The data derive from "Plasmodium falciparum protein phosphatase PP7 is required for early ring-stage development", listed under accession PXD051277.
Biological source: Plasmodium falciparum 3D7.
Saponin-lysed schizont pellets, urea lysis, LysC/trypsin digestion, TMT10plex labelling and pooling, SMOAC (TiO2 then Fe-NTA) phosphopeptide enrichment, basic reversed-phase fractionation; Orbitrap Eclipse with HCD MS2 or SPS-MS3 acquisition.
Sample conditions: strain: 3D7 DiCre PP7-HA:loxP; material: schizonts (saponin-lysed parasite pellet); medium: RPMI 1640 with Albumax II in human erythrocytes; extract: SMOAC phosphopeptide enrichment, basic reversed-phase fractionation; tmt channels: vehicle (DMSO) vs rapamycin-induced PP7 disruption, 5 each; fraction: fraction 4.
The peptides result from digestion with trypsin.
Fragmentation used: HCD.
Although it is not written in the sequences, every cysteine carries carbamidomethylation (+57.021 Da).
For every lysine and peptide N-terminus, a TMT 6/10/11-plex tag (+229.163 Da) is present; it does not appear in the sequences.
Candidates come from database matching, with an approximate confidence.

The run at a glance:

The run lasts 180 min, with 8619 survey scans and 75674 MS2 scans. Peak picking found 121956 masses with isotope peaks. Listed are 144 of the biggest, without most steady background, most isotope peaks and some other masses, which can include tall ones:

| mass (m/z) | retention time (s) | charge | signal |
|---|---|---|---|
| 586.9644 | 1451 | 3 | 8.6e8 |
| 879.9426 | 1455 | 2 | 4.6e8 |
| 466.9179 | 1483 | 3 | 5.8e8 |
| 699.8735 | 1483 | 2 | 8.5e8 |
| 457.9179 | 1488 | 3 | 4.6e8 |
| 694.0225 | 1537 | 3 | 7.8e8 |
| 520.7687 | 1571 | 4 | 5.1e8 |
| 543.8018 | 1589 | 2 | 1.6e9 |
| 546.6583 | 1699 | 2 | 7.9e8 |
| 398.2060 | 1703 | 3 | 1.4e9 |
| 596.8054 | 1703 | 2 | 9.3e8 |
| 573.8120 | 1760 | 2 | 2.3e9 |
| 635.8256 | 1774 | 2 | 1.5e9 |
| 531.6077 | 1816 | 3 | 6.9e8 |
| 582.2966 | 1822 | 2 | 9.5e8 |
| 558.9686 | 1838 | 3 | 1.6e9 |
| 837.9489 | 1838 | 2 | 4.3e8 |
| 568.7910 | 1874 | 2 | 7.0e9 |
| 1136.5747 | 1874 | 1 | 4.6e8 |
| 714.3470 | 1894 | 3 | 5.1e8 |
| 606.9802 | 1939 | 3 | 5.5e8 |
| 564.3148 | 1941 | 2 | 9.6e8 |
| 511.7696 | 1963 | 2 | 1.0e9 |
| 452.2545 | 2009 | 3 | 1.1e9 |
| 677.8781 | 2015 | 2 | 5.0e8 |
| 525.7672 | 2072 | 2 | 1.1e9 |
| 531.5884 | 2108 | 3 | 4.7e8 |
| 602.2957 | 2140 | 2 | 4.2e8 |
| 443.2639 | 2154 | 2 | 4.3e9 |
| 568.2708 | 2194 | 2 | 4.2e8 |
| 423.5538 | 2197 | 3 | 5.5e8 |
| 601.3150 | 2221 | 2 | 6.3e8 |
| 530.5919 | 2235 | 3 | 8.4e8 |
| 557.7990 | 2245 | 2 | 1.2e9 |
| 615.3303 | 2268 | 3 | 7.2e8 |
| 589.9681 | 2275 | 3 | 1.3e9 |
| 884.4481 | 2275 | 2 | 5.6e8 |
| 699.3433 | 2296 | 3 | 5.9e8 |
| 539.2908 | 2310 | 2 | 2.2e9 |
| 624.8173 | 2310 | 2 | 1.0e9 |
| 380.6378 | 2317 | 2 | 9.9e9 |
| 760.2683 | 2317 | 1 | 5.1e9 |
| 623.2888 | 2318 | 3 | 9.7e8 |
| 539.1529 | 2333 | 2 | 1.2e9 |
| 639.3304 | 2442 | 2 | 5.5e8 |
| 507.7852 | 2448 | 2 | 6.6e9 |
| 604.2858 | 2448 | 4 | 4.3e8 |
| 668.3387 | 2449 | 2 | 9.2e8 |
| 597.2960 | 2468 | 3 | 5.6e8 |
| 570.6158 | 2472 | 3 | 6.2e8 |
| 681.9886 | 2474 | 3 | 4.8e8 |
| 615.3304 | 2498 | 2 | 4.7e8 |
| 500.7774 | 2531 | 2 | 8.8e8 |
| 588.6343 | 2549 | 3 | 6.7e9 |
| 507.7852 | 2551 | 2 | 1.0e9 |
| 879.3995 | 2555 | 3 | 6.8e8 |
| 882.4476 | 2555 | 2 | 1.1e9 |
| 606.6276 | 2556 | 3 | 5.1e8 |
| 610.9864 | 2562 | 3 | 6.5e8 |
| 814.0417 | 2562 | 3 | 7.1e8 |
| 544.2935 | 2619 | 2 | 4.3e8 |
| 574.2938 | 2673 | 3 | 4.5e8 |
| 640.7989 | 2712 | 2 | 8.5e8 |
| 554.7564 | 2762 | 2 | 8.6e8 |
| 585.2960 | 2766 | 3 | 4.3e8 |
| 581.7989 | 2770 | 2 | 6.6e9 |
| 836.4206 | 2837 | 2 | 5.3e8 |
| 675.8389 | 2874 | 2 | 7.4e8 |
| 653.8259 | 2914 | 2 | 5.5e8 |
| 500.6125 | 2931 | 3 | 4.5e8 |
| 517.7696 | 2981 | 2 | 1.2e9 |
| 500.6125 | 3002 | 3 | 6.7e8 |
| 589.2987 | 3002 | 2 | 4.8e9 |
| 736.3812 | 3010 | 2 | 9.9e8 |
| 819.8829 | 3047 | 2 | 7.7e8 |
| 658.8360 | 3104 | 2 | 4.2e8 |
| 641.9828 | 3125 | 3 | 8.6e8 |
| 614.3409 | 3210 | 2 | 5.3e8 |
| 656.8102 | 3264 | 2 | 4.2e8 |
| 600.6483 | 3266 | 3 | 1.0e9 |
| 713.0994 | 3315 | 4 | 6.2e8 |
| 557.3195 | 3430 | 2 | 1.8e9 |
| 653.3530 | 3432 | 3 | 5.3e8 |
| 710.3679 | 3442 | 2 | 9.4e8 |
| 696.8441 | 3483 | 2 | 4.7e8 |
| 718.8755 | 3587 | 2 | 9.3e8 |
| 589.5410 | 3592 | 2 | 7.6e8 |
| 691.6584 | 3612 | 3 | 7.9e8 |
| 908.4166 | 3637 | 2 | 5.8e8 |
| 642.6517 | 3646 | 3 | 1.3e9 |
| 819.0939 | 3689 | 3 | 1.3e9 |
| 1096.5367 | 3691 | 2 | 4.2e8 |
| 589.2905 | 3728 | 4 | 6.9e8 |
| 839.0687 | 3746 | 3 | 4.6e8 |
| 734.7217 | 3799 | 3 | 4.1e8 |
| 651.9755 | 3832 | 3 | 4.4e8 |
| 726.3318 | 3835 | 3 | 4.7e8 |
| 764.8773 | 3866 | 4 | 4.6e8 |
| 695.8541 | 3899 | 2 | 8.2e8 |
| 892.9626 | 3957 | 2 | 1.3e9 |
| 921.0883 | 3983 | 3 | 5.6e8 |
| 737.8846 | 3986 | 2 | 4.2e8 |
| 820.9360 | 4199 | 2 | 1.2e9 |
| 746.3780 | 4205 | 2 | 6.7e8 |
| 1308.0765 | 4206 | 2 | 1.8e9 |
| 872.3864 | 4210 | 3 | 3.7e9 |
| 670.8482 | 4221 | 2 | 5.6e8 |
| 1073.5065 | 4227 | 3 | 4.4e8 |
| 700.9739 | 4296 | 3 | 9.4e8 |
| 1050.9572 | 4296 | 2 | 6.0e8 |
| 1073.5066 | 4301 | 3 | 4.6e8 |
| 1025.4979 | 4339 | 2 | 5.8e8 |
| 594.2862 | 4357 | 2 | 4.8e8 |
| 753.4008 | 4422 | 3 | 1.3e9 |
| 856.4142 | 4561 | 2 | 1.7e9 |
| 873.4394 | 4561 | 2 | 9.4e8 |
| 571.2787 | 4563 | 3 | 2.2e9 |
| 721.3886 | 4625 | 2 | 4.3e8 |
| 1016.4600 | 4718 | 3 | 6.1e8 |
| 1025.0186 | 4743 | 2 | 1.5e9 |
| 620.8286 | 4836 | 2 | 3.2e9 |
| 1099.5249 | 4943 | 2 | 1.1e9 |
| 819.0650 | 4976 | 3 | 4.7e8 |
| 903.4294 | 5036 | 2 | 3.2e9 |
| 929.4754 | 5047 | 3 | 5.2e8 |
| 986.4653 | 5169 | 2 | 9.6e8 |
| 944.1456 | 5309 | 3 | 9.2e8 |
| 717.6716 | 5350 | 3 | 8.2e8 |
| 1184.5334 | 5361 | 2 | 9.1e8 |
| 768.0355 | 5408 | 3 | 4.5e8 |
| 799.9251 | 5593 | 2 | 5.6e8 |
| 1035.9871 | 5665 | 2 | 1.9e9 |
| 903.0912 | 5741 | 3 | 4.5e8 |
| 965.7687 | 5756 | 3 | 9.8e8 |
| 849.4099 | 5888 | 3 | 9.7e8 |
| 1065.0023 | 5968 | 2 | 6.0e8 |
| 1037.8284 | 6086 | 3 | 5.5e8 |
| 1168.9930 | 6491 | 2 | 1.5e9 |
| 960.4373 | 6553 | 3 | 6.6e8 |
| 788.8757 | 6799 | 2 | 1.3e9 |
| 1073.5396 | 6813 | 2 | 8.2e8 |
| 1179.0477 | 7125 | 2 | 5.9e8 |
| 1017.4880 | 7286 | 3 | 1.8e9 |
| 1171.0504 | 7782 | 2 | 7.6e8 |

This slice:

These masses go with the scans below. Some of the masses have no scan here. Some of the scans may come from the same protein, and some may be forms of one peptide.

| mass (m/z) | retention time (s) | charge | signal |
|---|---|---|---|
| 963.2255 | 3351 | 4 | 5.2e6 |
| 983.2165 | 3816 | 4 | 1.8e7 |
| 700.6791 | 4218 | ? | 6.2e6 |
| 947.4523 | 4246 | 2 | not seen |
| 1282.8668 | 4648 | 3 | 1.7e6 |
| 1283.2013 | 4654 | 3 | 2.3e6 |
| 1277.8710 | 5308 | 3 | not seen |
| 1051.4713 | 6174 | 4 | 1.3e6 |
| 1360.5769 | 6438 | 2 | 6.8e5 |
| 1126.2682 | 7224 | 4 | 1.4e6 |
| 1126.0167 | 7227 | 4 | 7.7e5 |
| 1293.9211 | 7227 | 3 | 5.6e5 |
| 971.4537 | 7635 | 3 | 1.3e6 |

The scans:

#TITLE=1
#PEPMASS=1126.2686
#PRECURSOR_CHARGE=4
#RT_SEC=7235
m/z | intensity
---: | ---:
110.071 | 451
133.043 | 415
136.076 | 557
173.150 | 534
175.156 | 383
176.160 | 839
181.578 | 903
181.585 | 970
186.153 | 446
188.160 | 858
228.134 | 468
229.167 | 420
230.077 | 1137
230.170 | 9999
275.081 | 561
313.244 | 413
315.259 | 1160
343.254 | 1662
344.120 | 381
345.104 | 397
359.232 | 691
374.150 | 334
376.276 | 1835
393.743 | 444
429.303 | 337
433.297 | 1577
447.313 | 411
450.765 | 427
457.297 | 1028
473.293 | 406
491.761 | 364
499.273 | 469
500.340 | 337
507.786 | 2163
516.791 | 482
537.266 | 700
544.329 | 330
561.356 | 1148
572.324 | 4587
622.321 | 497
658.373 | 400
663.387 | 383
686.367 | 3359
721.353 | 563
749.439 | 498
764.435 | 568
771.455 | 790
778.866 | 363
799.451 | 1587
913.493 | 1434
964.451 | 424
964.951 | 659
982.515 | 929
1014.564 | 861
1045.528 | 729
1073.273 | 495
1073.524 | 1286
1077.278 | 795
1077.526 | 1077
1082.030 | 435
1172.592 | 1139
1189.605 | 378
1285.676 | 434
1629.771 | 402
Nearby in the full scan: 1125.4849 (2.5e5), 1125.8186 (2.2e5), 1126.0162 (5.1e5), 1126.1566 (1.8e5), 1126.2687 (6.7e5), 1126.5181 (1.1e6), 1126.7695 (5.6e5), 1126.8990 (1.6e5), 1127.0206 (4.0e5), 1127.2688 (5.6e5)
Putative IDs:
1) LNDNINCVINDDYIKDIEEDS(ph)ENDNNS(ph)RQGK isolated at M+1, probability 0.90
2) LNDNINCVINDDY(ph)IKDIEEDSENDNNS(ph)RQGK isolated at M+1, probability 0.05
The site of the modification is ambiguous.
Annotated peaks (first sequence): 376.276 y1, 433.297 y2, 561.356 y3, 359.232 y4^2, 343.254 b1, 457.297 b2, 572.324 b3, 686.367 b4, 799.451 b5, 913.493 b6, 1073.524 b7, 1172.592 b8, 1285.676 b9, 1629.771 b12, 1189.605 b16^2, 393.743 y5-98^2, 450.765 y6-98^2, 1014.564 y7-98, 507.786 y7-98^2, 622.321 y9-98^2, 315.259 a1, 429.303 a2, 544.329 a3, 658.373 a4, 771.455 a5, 1045.528 a7, 228.134 int NI, 230.077 int ND, 275.081 int NC, 344.120 int NDN, 345.104 int NDD, 374.150 int NCV, 473.293 int KD, 749.439 int DYIK, 133.043 imm. C(cam), 136.076 imm. Y, 230.170 whole tag

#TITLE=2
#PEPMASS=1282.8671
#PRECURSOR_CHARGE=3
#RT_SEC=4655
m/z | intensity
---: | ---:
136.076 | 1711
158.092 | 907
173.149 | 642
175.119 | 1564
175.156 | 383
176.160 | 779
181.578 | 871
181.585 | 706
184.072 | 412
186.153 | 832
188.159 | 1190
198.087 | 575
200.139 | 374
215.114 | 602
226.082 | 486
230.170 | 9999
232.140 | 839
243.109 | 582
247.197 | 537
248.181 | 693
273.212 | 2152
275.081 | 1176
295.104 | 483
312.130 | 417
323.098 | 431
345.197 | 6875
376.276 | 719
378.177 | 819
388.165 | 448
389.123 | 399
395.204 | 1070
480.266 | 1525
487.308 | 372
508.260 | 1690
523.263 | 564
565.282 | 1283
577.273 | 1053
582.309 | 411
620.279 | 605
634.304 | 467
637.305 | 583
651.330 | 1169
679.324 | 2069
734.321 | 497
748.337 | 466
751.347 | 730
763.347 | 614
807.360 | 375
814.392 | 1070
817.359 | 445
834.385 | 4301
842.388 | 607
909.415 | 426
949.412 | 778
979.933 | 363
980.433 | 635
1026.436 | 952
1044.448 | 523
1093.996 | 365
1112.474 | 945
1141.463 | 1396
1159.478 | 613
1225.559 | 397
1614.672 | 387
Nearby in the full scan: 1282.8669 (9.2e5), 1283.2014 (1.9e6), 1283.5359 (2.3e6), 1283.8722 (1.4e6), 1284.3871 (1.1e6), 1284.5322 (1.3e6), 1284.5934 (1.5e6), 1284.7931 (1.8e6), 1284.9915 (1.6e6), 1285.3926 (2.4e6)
Putative IDs:
1) DYGNYS(ph)DDKEGCNINCNIYDM(ox)NNQYGR, probability 0.75
2) DYGNYSDDKEGCNINCNIY(ph)DM(ox)NNQYGR, probability 0.25
The site of the modification is ambiguous.
Annotated peaks (first sequence): 175.119 y1, 232.140 y2, 395.204 y3, 523.263 y4, 637.305 y5, 751.347 y6, 345.197 b1, 508.260 b2, 565.282 b3, 679.324 b4, 842.388 b5, 158.092 y1-17, 215.114 y2-17, 378.177 y3-17, 620.279 y5-17, 734.321 y6-17, 834.385 y7-64, 949.412 y8-64, 1112.474 y9-64, 1225.559 y10-64, 1026.436 b7-98, 1141.463 b8-98, 814.392 b10-98^2, 979.933 b13-98^2, 480.266 a2, 651.330 a4, 243.109 int NQ, 275.081 int CN, 388.165 int CNI, 389.123 int NCN, 487.308 int KE, 136.076 imm. Y, 230.170 whole tag, 980.433 b13-98^2 isotope

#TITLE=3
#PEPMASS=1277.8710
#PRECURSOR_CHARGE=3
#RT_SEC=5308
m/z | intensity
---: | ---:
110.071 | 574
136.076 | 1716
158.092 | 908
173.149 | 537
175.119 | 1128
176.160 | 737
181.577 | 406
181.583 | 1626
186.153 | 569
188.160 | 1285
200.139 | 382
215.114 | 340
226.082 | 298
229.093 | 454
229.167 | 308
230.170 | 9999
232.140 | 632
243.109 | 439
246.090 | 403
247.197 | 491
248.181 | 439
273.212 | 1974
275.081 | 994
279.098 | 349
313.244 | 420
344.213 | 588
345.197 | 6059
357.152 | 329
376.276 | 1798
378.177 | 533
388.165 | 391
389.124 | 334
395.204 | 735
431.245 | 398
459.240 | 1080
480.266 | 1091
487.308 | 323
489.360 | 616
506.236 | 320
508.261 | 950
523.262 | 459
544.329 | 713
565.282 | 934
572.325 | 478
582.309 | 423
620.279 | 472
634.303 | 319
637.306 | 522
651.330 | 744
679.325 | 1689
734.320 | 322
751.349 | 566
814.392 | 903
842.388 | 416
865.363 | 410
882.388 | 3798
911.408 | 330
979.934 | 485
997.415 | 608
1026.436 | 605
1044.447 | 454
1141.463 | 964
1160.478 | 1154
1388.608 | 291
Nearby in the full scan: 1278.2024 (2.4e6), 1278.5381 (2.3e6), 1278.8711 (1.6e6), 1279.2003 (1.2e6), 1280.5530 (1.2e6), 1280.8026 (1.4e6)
Putative IDs:
1) DYGNYS(ph)DDKEGCNINCNIYDMNNQYGR isolated at M+1, probability 0.95
Annotated peaks: 175.119 y1, 232.140 y2, 395.204 y3, 523.262 y4, 637.306 y5, 751.349 y6, 882.388 y7, 997.415 y8, 1160.478 y9, 345.197 b1, 508.261 b2, 565.282 b3, 679.325 b4, 842.388 b5, 158.092 y1-17, 215.114 y2-17, 378.177 y3-17, 506.236 y4-17, 620.279 y5-17, 734.320 y6-17, 865.363 y7-17, 911.408 b6-98, 1026.436 b7-98, 1141.463 b8-98, 814.392 b10-98^2, 979.934 b13-98^2, 480.266 a2, 651.330 a4, 229.093 int NN, 243.109 int NQ, 246.090 int MN, 275.081 int CN, 279.098 int YD, 357.152 int NNQ, 388.165 int CNI, 389.124 int NCN, 487.308 int KE, 544.329 int KEG, 136.076 imm. Y, 230.170 whole tag

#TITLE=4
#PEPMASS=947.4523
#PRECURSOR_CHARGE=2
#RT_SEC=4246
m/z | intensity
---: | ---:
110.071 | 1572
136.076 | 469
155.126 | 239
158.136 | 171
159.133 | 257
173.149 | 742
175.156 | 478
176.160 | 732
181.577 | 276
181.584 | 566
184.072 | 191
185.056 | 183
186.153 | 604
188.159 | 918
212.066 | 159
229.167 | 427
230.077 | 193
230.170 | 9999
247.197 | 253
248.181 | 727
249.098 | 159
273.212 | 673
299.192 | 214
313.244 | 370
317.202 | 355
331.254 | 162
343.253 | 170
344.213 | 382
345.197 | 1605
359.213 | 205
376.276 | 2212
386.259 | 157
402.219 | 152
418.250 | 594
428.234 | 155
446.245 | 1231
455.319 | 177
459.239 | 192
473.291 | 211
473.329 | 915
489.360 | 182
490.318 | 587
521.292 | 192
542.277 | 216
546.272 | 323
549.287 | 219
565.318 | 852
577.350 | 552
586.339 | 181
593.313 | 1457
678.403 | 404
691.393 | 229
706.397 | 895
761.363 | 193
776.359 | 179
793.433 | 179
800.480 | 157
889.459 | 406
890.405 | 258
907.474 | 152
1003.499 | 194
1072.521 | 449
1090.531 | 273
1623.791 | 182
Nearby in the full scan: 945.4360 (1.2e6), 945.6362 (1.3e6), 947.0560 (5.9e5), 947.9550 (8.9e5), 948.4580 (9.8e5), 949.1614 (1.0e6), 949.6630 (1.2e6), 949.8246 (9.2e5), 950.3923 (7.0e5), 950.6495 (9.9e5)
Putative IDs:
1) DTFLSS(ph)NENSNK, probability 0.90
Annotated peaks: 376.276 y1, 490.318 y2, 577.350 y3, 691.393 y4, 345.197 b1, 446.245 b2, 593.313 b3, 706.397 b4, 793.433 b5, 473.291 y2-17, 1003.499 y7-98, 1090.531 y8-98, 428.234 b2-18, 317.202 a1, 418.250 a2, 565.318 a3, 678.403 a4, 230.170 whole tag

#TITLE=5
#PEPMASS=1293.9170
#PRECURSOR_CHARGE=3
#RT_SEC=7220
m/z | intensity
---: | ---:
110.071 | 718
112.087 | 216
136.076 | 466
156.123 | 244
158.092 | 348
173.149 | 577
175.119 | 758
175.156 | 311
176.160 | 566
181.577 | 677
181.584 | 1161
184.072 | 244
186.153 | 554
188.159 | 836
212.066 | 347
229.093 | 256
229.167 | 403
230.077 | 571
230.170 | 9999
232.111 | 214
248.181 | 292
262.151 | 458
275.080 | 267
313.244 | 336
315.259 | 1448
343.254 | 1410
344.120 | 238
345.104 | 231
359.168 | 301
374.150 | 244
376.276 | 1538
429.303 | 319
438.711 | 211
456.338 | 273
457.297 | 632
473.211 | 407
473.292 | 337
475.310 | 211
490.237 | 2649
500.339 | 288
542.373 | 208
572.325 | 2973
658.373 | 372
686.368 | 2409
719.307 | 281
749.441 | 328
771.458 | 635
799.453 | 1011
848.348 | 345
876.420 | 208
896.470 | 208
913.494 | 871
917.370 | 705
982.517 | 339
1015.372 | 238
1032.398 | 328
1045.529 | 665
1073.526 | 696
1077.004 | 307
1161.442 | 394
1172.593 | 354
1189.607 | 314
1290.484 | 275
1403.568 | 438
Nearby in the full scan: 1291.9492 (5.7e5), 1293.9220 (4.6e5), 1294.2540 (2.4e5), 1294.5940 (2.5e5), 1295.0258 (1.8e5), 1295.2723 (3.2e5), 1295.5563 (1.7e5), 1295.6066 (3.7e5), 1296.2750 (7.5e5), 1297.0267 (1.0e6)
Putative IDs:
1) LNDNINCVINDDYIKDIEEDS(ph)ENDNNSR isolated at M+1, probability 0.95
Annotated peaks: 175.119 y1, 262.151 y2, 490.237 y4, 719.307 y6, 848.348 y7, 343.254 b1, 457.297 b2, 572.325 b3, 686.368 b4, 799.453 b5, 913.494 b6, 1073.526 b7, 1172.593 b8, 1189.607 b16^2, 158.092 y1-17, 359.168 y3-17, 473.211 y4-17, 917.370 y8-98, 1032.398 y9-98, 1161.442 y10-98, 1290.484 y11-98, 1403.568 y12-98, 896.470 b6-17, 315.259 a1, 429.303 a2, 658.373 a4, 771.458 a5, 1045.529 a7, 229.093 int NN, 230.077 int ND, 275.080 int NC, 344.120 int NDN, 345.104 int NDD, 374.150 int NCV, 473.292 int KD, 749.441 int DYIK, 112.087 imm. R-17, 136.076 imm. Y, 230.170 whole tag

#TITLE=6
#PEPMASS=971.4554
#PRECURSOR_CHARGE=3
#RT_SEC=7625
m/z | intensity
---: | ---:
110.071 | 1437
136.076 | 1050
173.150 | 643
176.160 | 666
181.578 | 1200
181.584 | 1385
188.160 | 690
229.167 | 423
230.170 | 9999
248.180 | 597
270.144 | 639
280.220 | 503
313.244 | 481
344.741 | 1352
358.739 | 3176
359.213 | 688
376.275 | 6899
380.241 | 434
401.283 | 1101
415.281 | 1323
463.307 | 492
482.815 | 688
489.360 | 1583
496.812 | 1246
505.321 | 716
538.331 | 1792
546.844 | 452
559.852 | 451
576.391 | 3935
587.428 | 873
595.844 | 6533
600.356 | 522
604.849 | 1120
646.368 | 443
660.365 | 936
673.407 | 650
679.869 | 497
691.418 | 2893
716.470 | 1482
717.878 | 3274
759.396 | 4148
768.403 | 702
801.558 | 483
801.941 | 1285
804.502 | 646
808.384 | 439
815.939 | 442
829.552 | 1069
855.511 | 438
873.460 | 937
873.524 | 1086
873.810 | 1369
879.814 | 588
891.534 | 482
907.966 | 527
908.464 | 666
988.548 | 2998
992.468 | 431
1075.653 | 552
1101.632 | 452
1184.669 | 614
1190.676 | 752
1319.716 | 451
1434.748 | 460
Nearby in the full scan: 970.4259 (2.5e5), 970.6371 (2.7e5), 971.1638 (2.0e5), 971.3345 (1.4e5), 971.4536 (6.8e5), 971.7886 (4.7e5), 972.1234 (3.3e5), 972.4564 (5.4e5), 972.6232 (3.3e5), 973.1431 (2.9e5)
Putative IDs: unassigned

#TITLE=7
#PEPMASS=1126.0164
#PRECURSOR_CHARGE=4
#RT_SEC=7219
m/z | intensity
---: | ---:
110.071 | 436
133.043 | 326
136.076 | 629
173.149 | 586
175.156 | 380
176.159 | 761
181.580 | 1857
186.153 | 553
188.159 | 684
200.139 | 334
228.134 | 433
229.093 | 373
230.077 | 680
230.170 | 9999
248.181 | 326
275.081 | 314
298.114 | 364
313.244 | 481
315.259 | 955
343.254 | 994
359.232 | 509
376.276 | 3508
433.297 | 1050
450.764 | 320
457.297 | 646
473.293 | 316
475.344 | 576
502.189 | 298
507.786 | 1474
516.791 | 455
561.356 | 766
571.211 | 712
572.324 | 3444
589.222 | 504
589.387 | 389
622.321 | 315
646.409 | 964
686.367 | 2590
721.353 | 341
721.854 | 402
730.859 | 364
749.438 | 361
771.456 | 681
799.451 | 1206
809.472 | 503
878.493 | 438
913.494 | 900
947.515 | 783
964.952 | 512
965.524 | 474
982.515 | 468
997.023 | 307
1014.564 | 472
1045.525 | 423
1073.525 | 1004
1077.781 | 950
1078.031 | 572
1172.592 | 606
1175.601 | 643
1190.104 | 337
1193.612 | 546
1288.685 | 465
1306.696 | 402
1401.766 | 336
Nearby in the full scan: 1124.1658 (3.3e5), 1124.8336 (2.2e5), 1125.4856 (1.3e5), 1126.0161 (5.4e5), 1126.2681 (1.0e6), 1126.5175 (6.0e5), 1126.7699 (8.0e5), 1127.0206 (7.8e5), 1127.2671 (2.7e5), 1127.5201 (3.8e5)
Putative IDs:
1) LNDNINCVINDDYIKDIEEDS(ph)ENDNNS(ph)RQGK, probability 0.60
2) LNDNINCVINDDY(ph)IKDIEEDSENDNNS(ph)RQGK, probability 0.40
The site of the modification is ambiguous.
Annotated peaks (first sequence): 376.276 y1, 433.297 y2, 561.356 y3, 359.232 y4^2, 343.254 b1, 457.297 b2, 572.324 b3, 686.367 b4, 799.451 b5, 913.494 b6, 1073.525 b7, 1172.592 b8, 450.764 y6-98^2, 1014.564 y7-98, 507.786 y7-98^2, 622.321 y9-98^2, 315.259 a1, 771.456 a5, 1045.525 a7, 749.438 int DYIK, 133.043 imm. C(cam), 136.076 imm. Y, 230.170 whole tag

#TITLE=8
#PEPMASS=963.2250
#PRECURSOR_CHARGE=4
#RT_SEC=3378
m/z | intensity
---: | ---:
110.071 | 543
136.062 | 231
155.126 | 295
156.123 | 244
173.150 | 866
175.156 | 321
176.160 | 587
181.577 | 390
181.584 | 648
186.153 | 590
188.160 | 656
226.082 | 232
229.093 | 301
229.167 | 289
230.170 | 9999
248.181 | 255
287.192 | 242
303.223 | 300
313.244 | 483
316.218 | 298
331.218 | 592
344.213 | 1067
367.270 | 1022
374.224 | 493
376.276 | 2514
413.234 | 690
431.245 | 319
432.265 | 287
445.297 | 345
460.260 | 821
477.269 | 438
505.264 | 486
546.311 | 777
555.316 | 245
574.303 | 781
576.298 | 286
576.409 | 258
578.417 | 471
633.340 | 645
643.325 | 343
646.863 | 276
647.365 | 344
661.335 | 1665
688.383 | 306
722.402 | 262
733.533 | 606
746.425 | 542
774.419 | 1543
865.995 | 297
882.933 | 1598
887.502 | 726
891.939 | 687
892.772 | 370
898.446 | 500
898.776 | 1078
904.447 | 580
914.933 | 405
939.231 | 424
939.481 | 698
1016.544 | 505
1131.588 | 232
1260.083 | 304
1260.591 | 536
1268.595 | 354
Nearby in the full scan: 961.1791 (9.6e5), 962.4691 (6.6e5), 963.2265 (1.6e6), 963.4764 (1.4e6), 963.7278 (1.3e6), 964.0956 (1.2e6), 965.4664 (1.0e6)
Putative IDs:
1) TENSLLENNS(ph)NENKSETDNENSDKK, probability 0.35
2) TENSLLENNSNENKS(ph)ETDNENSDKK, probability 0.35
3) TENSLLENNSNENKSET(ph)DNENSDKK, probability 0.20
The site of the modification is ambiguous.
Annotated peaks (first sequence): 376.276 y1, 733.533 y2, 367.270 y2^2, 646.863 y7^2, 331.218 b1, 460.260 b2, 574.303 b3, 661.335 b4, 774.419 b5, 887.502 b6, 1016.544 b7, 643.325 b4-18, 303.223 a1, 432.265 a2, 546.311 a3, 633.340 a4, 746.425 a5, 688.383 int ENKS, 230.170 whole tag, 647.365 y7^2 isotope

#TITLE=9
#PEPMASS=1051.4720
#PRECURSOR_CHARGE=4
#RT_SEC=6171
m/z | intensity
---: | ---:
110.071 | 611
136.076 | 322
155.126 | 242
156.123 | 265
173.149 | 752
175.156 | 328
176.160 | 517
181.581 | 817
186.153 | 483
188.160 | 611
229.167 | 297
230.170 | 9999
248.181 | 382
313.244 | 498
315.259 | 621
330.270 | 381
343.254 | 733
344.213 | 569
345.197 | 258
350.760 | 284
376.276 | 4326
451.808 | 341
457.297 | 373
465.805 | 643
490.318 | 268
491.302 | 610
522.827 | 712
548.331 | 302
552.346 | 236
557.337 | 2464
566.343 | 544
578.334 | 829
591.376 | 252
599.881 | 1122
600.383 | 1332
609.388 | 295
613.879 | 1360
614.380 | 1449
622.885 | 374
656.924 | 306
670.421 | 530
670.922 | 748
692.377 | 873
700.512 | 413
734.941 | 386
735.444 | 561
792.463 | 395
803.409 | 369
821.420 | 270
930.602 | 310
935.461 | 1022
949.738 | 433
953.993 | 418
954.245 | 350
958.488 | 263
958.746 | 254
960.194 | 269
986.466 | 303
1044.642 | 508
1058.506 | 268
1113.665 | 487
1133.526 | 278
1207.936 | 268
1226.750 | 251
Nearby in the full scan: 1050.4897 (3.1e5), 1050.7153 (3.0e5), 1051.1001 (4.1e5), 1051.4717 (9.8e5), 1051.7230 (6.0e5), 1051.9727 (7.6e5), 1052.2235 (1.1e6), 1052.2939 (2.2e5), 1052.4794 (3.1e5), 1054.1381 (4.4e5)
Putative IDs: no peptide assigned

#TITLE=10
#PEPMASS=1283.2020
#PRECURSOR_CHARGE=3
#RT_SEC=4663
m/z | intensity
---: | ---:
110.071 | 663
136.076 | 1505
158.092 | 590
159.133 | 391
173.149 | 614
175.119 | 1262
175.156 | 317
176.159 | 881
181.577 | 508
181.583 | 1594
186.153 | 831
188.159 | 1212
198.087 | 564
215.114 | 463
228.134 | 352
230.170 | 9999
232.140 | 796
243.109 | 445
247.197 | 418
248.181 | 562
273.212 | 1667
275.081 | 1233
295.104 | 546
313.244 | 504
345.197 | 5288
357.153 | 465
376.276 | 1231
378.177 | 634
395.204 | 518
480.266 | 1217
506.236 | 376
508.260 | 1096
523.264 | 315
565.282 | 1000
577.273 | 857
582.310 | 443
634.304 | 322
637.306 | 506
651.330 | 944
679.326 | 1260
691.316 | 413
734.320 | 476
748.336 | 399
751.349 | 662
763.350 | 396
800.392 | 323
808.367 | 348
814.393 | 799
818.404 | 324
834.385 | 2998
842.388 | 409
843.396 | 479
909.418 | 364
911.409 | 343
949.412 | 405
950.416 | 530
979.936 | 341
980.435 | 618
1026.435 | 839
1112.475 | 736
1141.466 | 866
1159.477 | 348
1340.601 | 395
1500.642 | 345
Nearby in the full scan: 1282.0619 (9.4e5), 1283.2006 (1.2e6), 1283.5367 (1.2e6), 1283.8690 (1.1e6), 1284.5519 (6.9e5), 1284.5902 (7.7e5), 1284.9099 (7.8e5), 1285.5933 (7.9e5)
Putative IDs:
1) DYGNYS(ph)DDKEGCNINCNIYDM(ox)NNQYGR isolated at M+1, probability 0.98
Annotated peaks: 175.119 y1, 232.140 y2, 395.204 y3, 523.264 y4, 637.306 y5, 751.349 y6, 345.197 b1, 508.260 b2, 565.282 b3, 679.326 b4, 842.388 b5, 158.092 y1-17, 215.114 y2-17, 378.177 y3-17, 506.236 y4-17, 734.320 y6-17, 834.385 y7-64, 949.412 y8-64, 1112.475 y9-64, 911.409 b6-98, 1026.435 b7-98, 1141.466 b8-98, 814.393 b10-98^2, 979.936 b13-98^2, 480.266 a2, 651.330 a4, 357.153 int NNQ, 136.076 imm. Y, 230.170 whole tag, 843.396 b5 isotope, 950.416 y8-64 isotope, 980.435 b13-98^2 isotope

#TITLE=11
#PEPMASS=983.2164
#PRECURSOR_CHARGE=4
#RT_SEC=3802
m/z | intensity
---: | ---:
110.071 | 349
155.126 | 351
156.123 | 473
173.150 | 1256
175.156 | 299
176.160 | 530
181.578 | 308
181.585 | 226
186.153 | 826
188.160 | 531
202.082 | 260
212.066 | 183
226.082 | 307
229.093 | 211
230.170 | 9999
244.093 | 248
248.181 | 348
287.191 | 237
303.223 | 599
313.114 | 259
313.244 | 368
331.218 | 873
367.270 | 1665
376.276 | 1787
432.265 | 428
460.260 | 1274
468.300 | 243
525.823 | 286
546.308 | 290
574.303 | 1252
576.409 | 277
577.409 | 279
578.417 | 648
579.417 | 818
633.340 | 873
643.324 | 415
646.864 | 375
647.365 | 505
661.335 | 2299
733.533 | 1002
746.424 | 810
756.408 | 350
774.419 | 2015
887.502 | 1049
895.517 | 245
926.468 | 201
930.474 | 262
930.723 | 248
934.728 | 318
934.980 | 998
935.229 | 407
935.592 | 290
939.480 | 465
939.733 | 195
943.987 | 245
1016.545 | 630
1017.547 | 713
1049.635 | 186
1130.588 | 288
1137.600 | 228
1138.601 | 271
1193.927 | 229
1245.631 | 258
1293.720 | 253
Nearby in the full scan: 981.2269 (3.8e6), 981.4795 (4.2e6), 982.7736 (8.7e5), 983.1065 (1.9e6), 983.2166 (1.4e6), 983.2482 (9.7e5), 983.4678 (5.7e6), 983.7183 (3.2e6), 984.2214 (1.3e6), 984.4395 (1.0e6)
Putative IDs:
1) TENSLLENNS(ph)NENKS(ph)ETDNENSDKK, probability 0.45
2) TENSLLENNS(ph)NENKSET(ph)DNENSDKK, probability 0.25
3) TENSLLENNSNENKS(ph)ET(ph)DNENSDKK, probability 0.25
The site of the modification is ambiguous.
Annotated peaks (first sequence): 376.276 y1, 733.533 y2, 367.270 y2^2, 935.592 y4, 468.300 y4^2, 1049.635 y5, 646.864 y7^2, 331.218 b1, 460.260 b2, 574.303 b3, 661.335 b4, 774.419 b5, 887.502 b6, 1016.545 b7, 1130.588 b8, 643.324 b4-18, 756.408 b5-18, 303.223 a1, 432.265 a2, 546.308 a3, 633.340 a4, 746.424 a5, 230.170 whole tag, 647.365 y7^2 isotope, 1017.547 b7 isotope

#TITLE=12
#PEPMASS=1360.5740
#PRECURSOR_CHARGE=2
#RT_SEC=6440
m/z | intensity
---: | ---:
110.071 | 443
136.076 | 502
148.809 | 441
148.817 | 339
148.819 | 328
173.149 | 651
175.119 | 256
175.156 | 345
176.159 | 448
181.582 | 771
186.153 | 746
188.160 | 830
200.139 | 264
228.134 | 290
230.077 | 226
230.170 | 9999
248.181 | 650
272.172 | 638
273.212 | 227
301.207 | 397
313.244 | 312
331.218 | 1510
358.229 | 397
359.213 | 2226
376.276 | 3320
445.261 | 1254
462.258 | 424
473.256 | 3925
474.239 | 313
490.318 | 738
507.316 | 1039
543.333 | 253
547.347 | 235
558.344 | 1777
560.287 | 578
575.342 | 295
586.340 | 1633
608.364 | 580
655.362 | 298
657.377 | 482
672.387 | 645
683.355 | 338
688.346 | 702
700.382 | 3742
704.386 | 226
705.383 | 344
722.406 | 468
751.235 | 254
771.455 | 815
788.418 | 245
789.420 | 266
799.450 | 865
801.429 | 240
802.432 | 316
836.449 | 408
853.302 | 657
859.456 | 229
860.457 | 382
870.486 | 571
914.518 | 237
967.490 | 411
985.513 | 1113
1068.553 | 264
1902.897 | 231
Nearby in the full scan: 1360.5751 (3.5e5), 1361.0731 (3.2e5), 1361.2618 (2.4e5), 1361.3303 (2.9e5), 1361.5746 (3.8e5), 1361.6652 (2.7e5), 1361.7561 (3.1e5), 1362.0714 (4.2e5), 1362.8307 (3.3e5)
Putative IDs:
1) ENINVADT(ph)MSSS(ph)DMNNTMK, probability 0.20
2) ENINVADT(ph)MSS(ph)SDMNNTMK, probability 0.20
3) ENINVADT(ph)MS(ph)SSDMNNTMK, probability 0.20
4) ENINVADTMS(ph)SS(ph)DMNNTMK, probability 0.15
The site of the modification is ambiguous.
Annotated peaks (first sequence): 376.276 y1, 507.316 y2, 608.364 y3, 722.406 y4, 836.449 y5, 967.490 y6, 359.213 b1, 473.256 b2, 586.340 b3, 700.382 b4, 799.450 b5, 870.486 b6, 985.513 b7, 705.383 y4-17, 683.355 b4-17, 1068.553 b8-98, 331.218 a1, 445.261 a2, 558.344 a3, 672.387 a4, 771.455 a5, 200.139 int NI-28, 228.134 int NI, 230.170 whole tag

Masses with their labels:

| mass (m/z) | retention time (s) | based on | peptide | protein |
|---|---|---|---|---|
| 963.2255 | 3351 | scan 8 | TENSLLENNS(ph)NENKSETDNENSDKK (site uncertain) | Tetratricopeptide repeat protein, putative (Q8I510) |
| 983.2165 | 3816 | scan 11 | TENSLLENNS(ph)NENKS(ph)ETDNENSDKK (site uncertain) | Tetratricopeptide repeat protein, putative (Q8I510) |
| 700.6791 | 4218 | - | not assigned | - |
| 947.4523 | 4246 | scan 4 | DTFLSS(ph)NENSNK | Uncharacterized protein (C0H5A6) |
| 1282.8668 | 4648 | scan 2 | DYGNYS(ph)DDKEGCNINCNIYDM(ox)NNQYGR (site uncertain) | Uncharacterized protein (C0H5A6) |
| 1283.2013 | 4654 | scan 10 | DYGNYS(ph)DDKEGCNINCNIYDM(ox)NNQYGR isolated at M+1 | Uncharacterized protein (C0H5A6) |
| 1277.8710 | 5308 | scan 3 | DYGNYS(ph)DDKEGCNINCNIYDMNNQYGR isolated at M+1 | Uncharacterized protein (C0H5A6) |
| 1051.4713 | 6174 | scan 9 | not assigned | - |
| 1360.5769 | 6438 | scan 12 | ENINVADT(ph)MSSS(ph)DMNNTMK (only a guess) | Tetratricopeptide repeat protein, putative (Q8I510), if the peptide is right |
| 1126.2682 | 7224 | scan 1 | LNDNINCVINDDYIKDIEEDS(ph)ENDNNS(ph)RQGK isolated at M+1 (site uncertain) | Uncharacterized protein (C0H5A6) |
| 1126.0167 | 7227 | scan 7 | LNDNINCVINDDYIKDIEEDS(ph)ENDNNS(ph)RQGK (site uncertain) | Uncharacterized protein (C0H5A6) |
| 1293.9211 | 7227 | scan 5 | LNDNINCVINDDYIKDIEEDS(ph)ENDNNSR isolated at M+1 | Uncharacterized protein (C0H5A6) |
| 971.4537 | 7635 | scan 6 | not assigned | - |

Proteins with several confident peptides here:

- Scans 1, 2, 3, 4, 5, 7 and 10: 4 peptides of Uncharacterized protein (PF3D7_1308400, C0H5A6). These scans cover residues 4517-4543, 4846-4876 and 4899-4910 of its 6147 residues.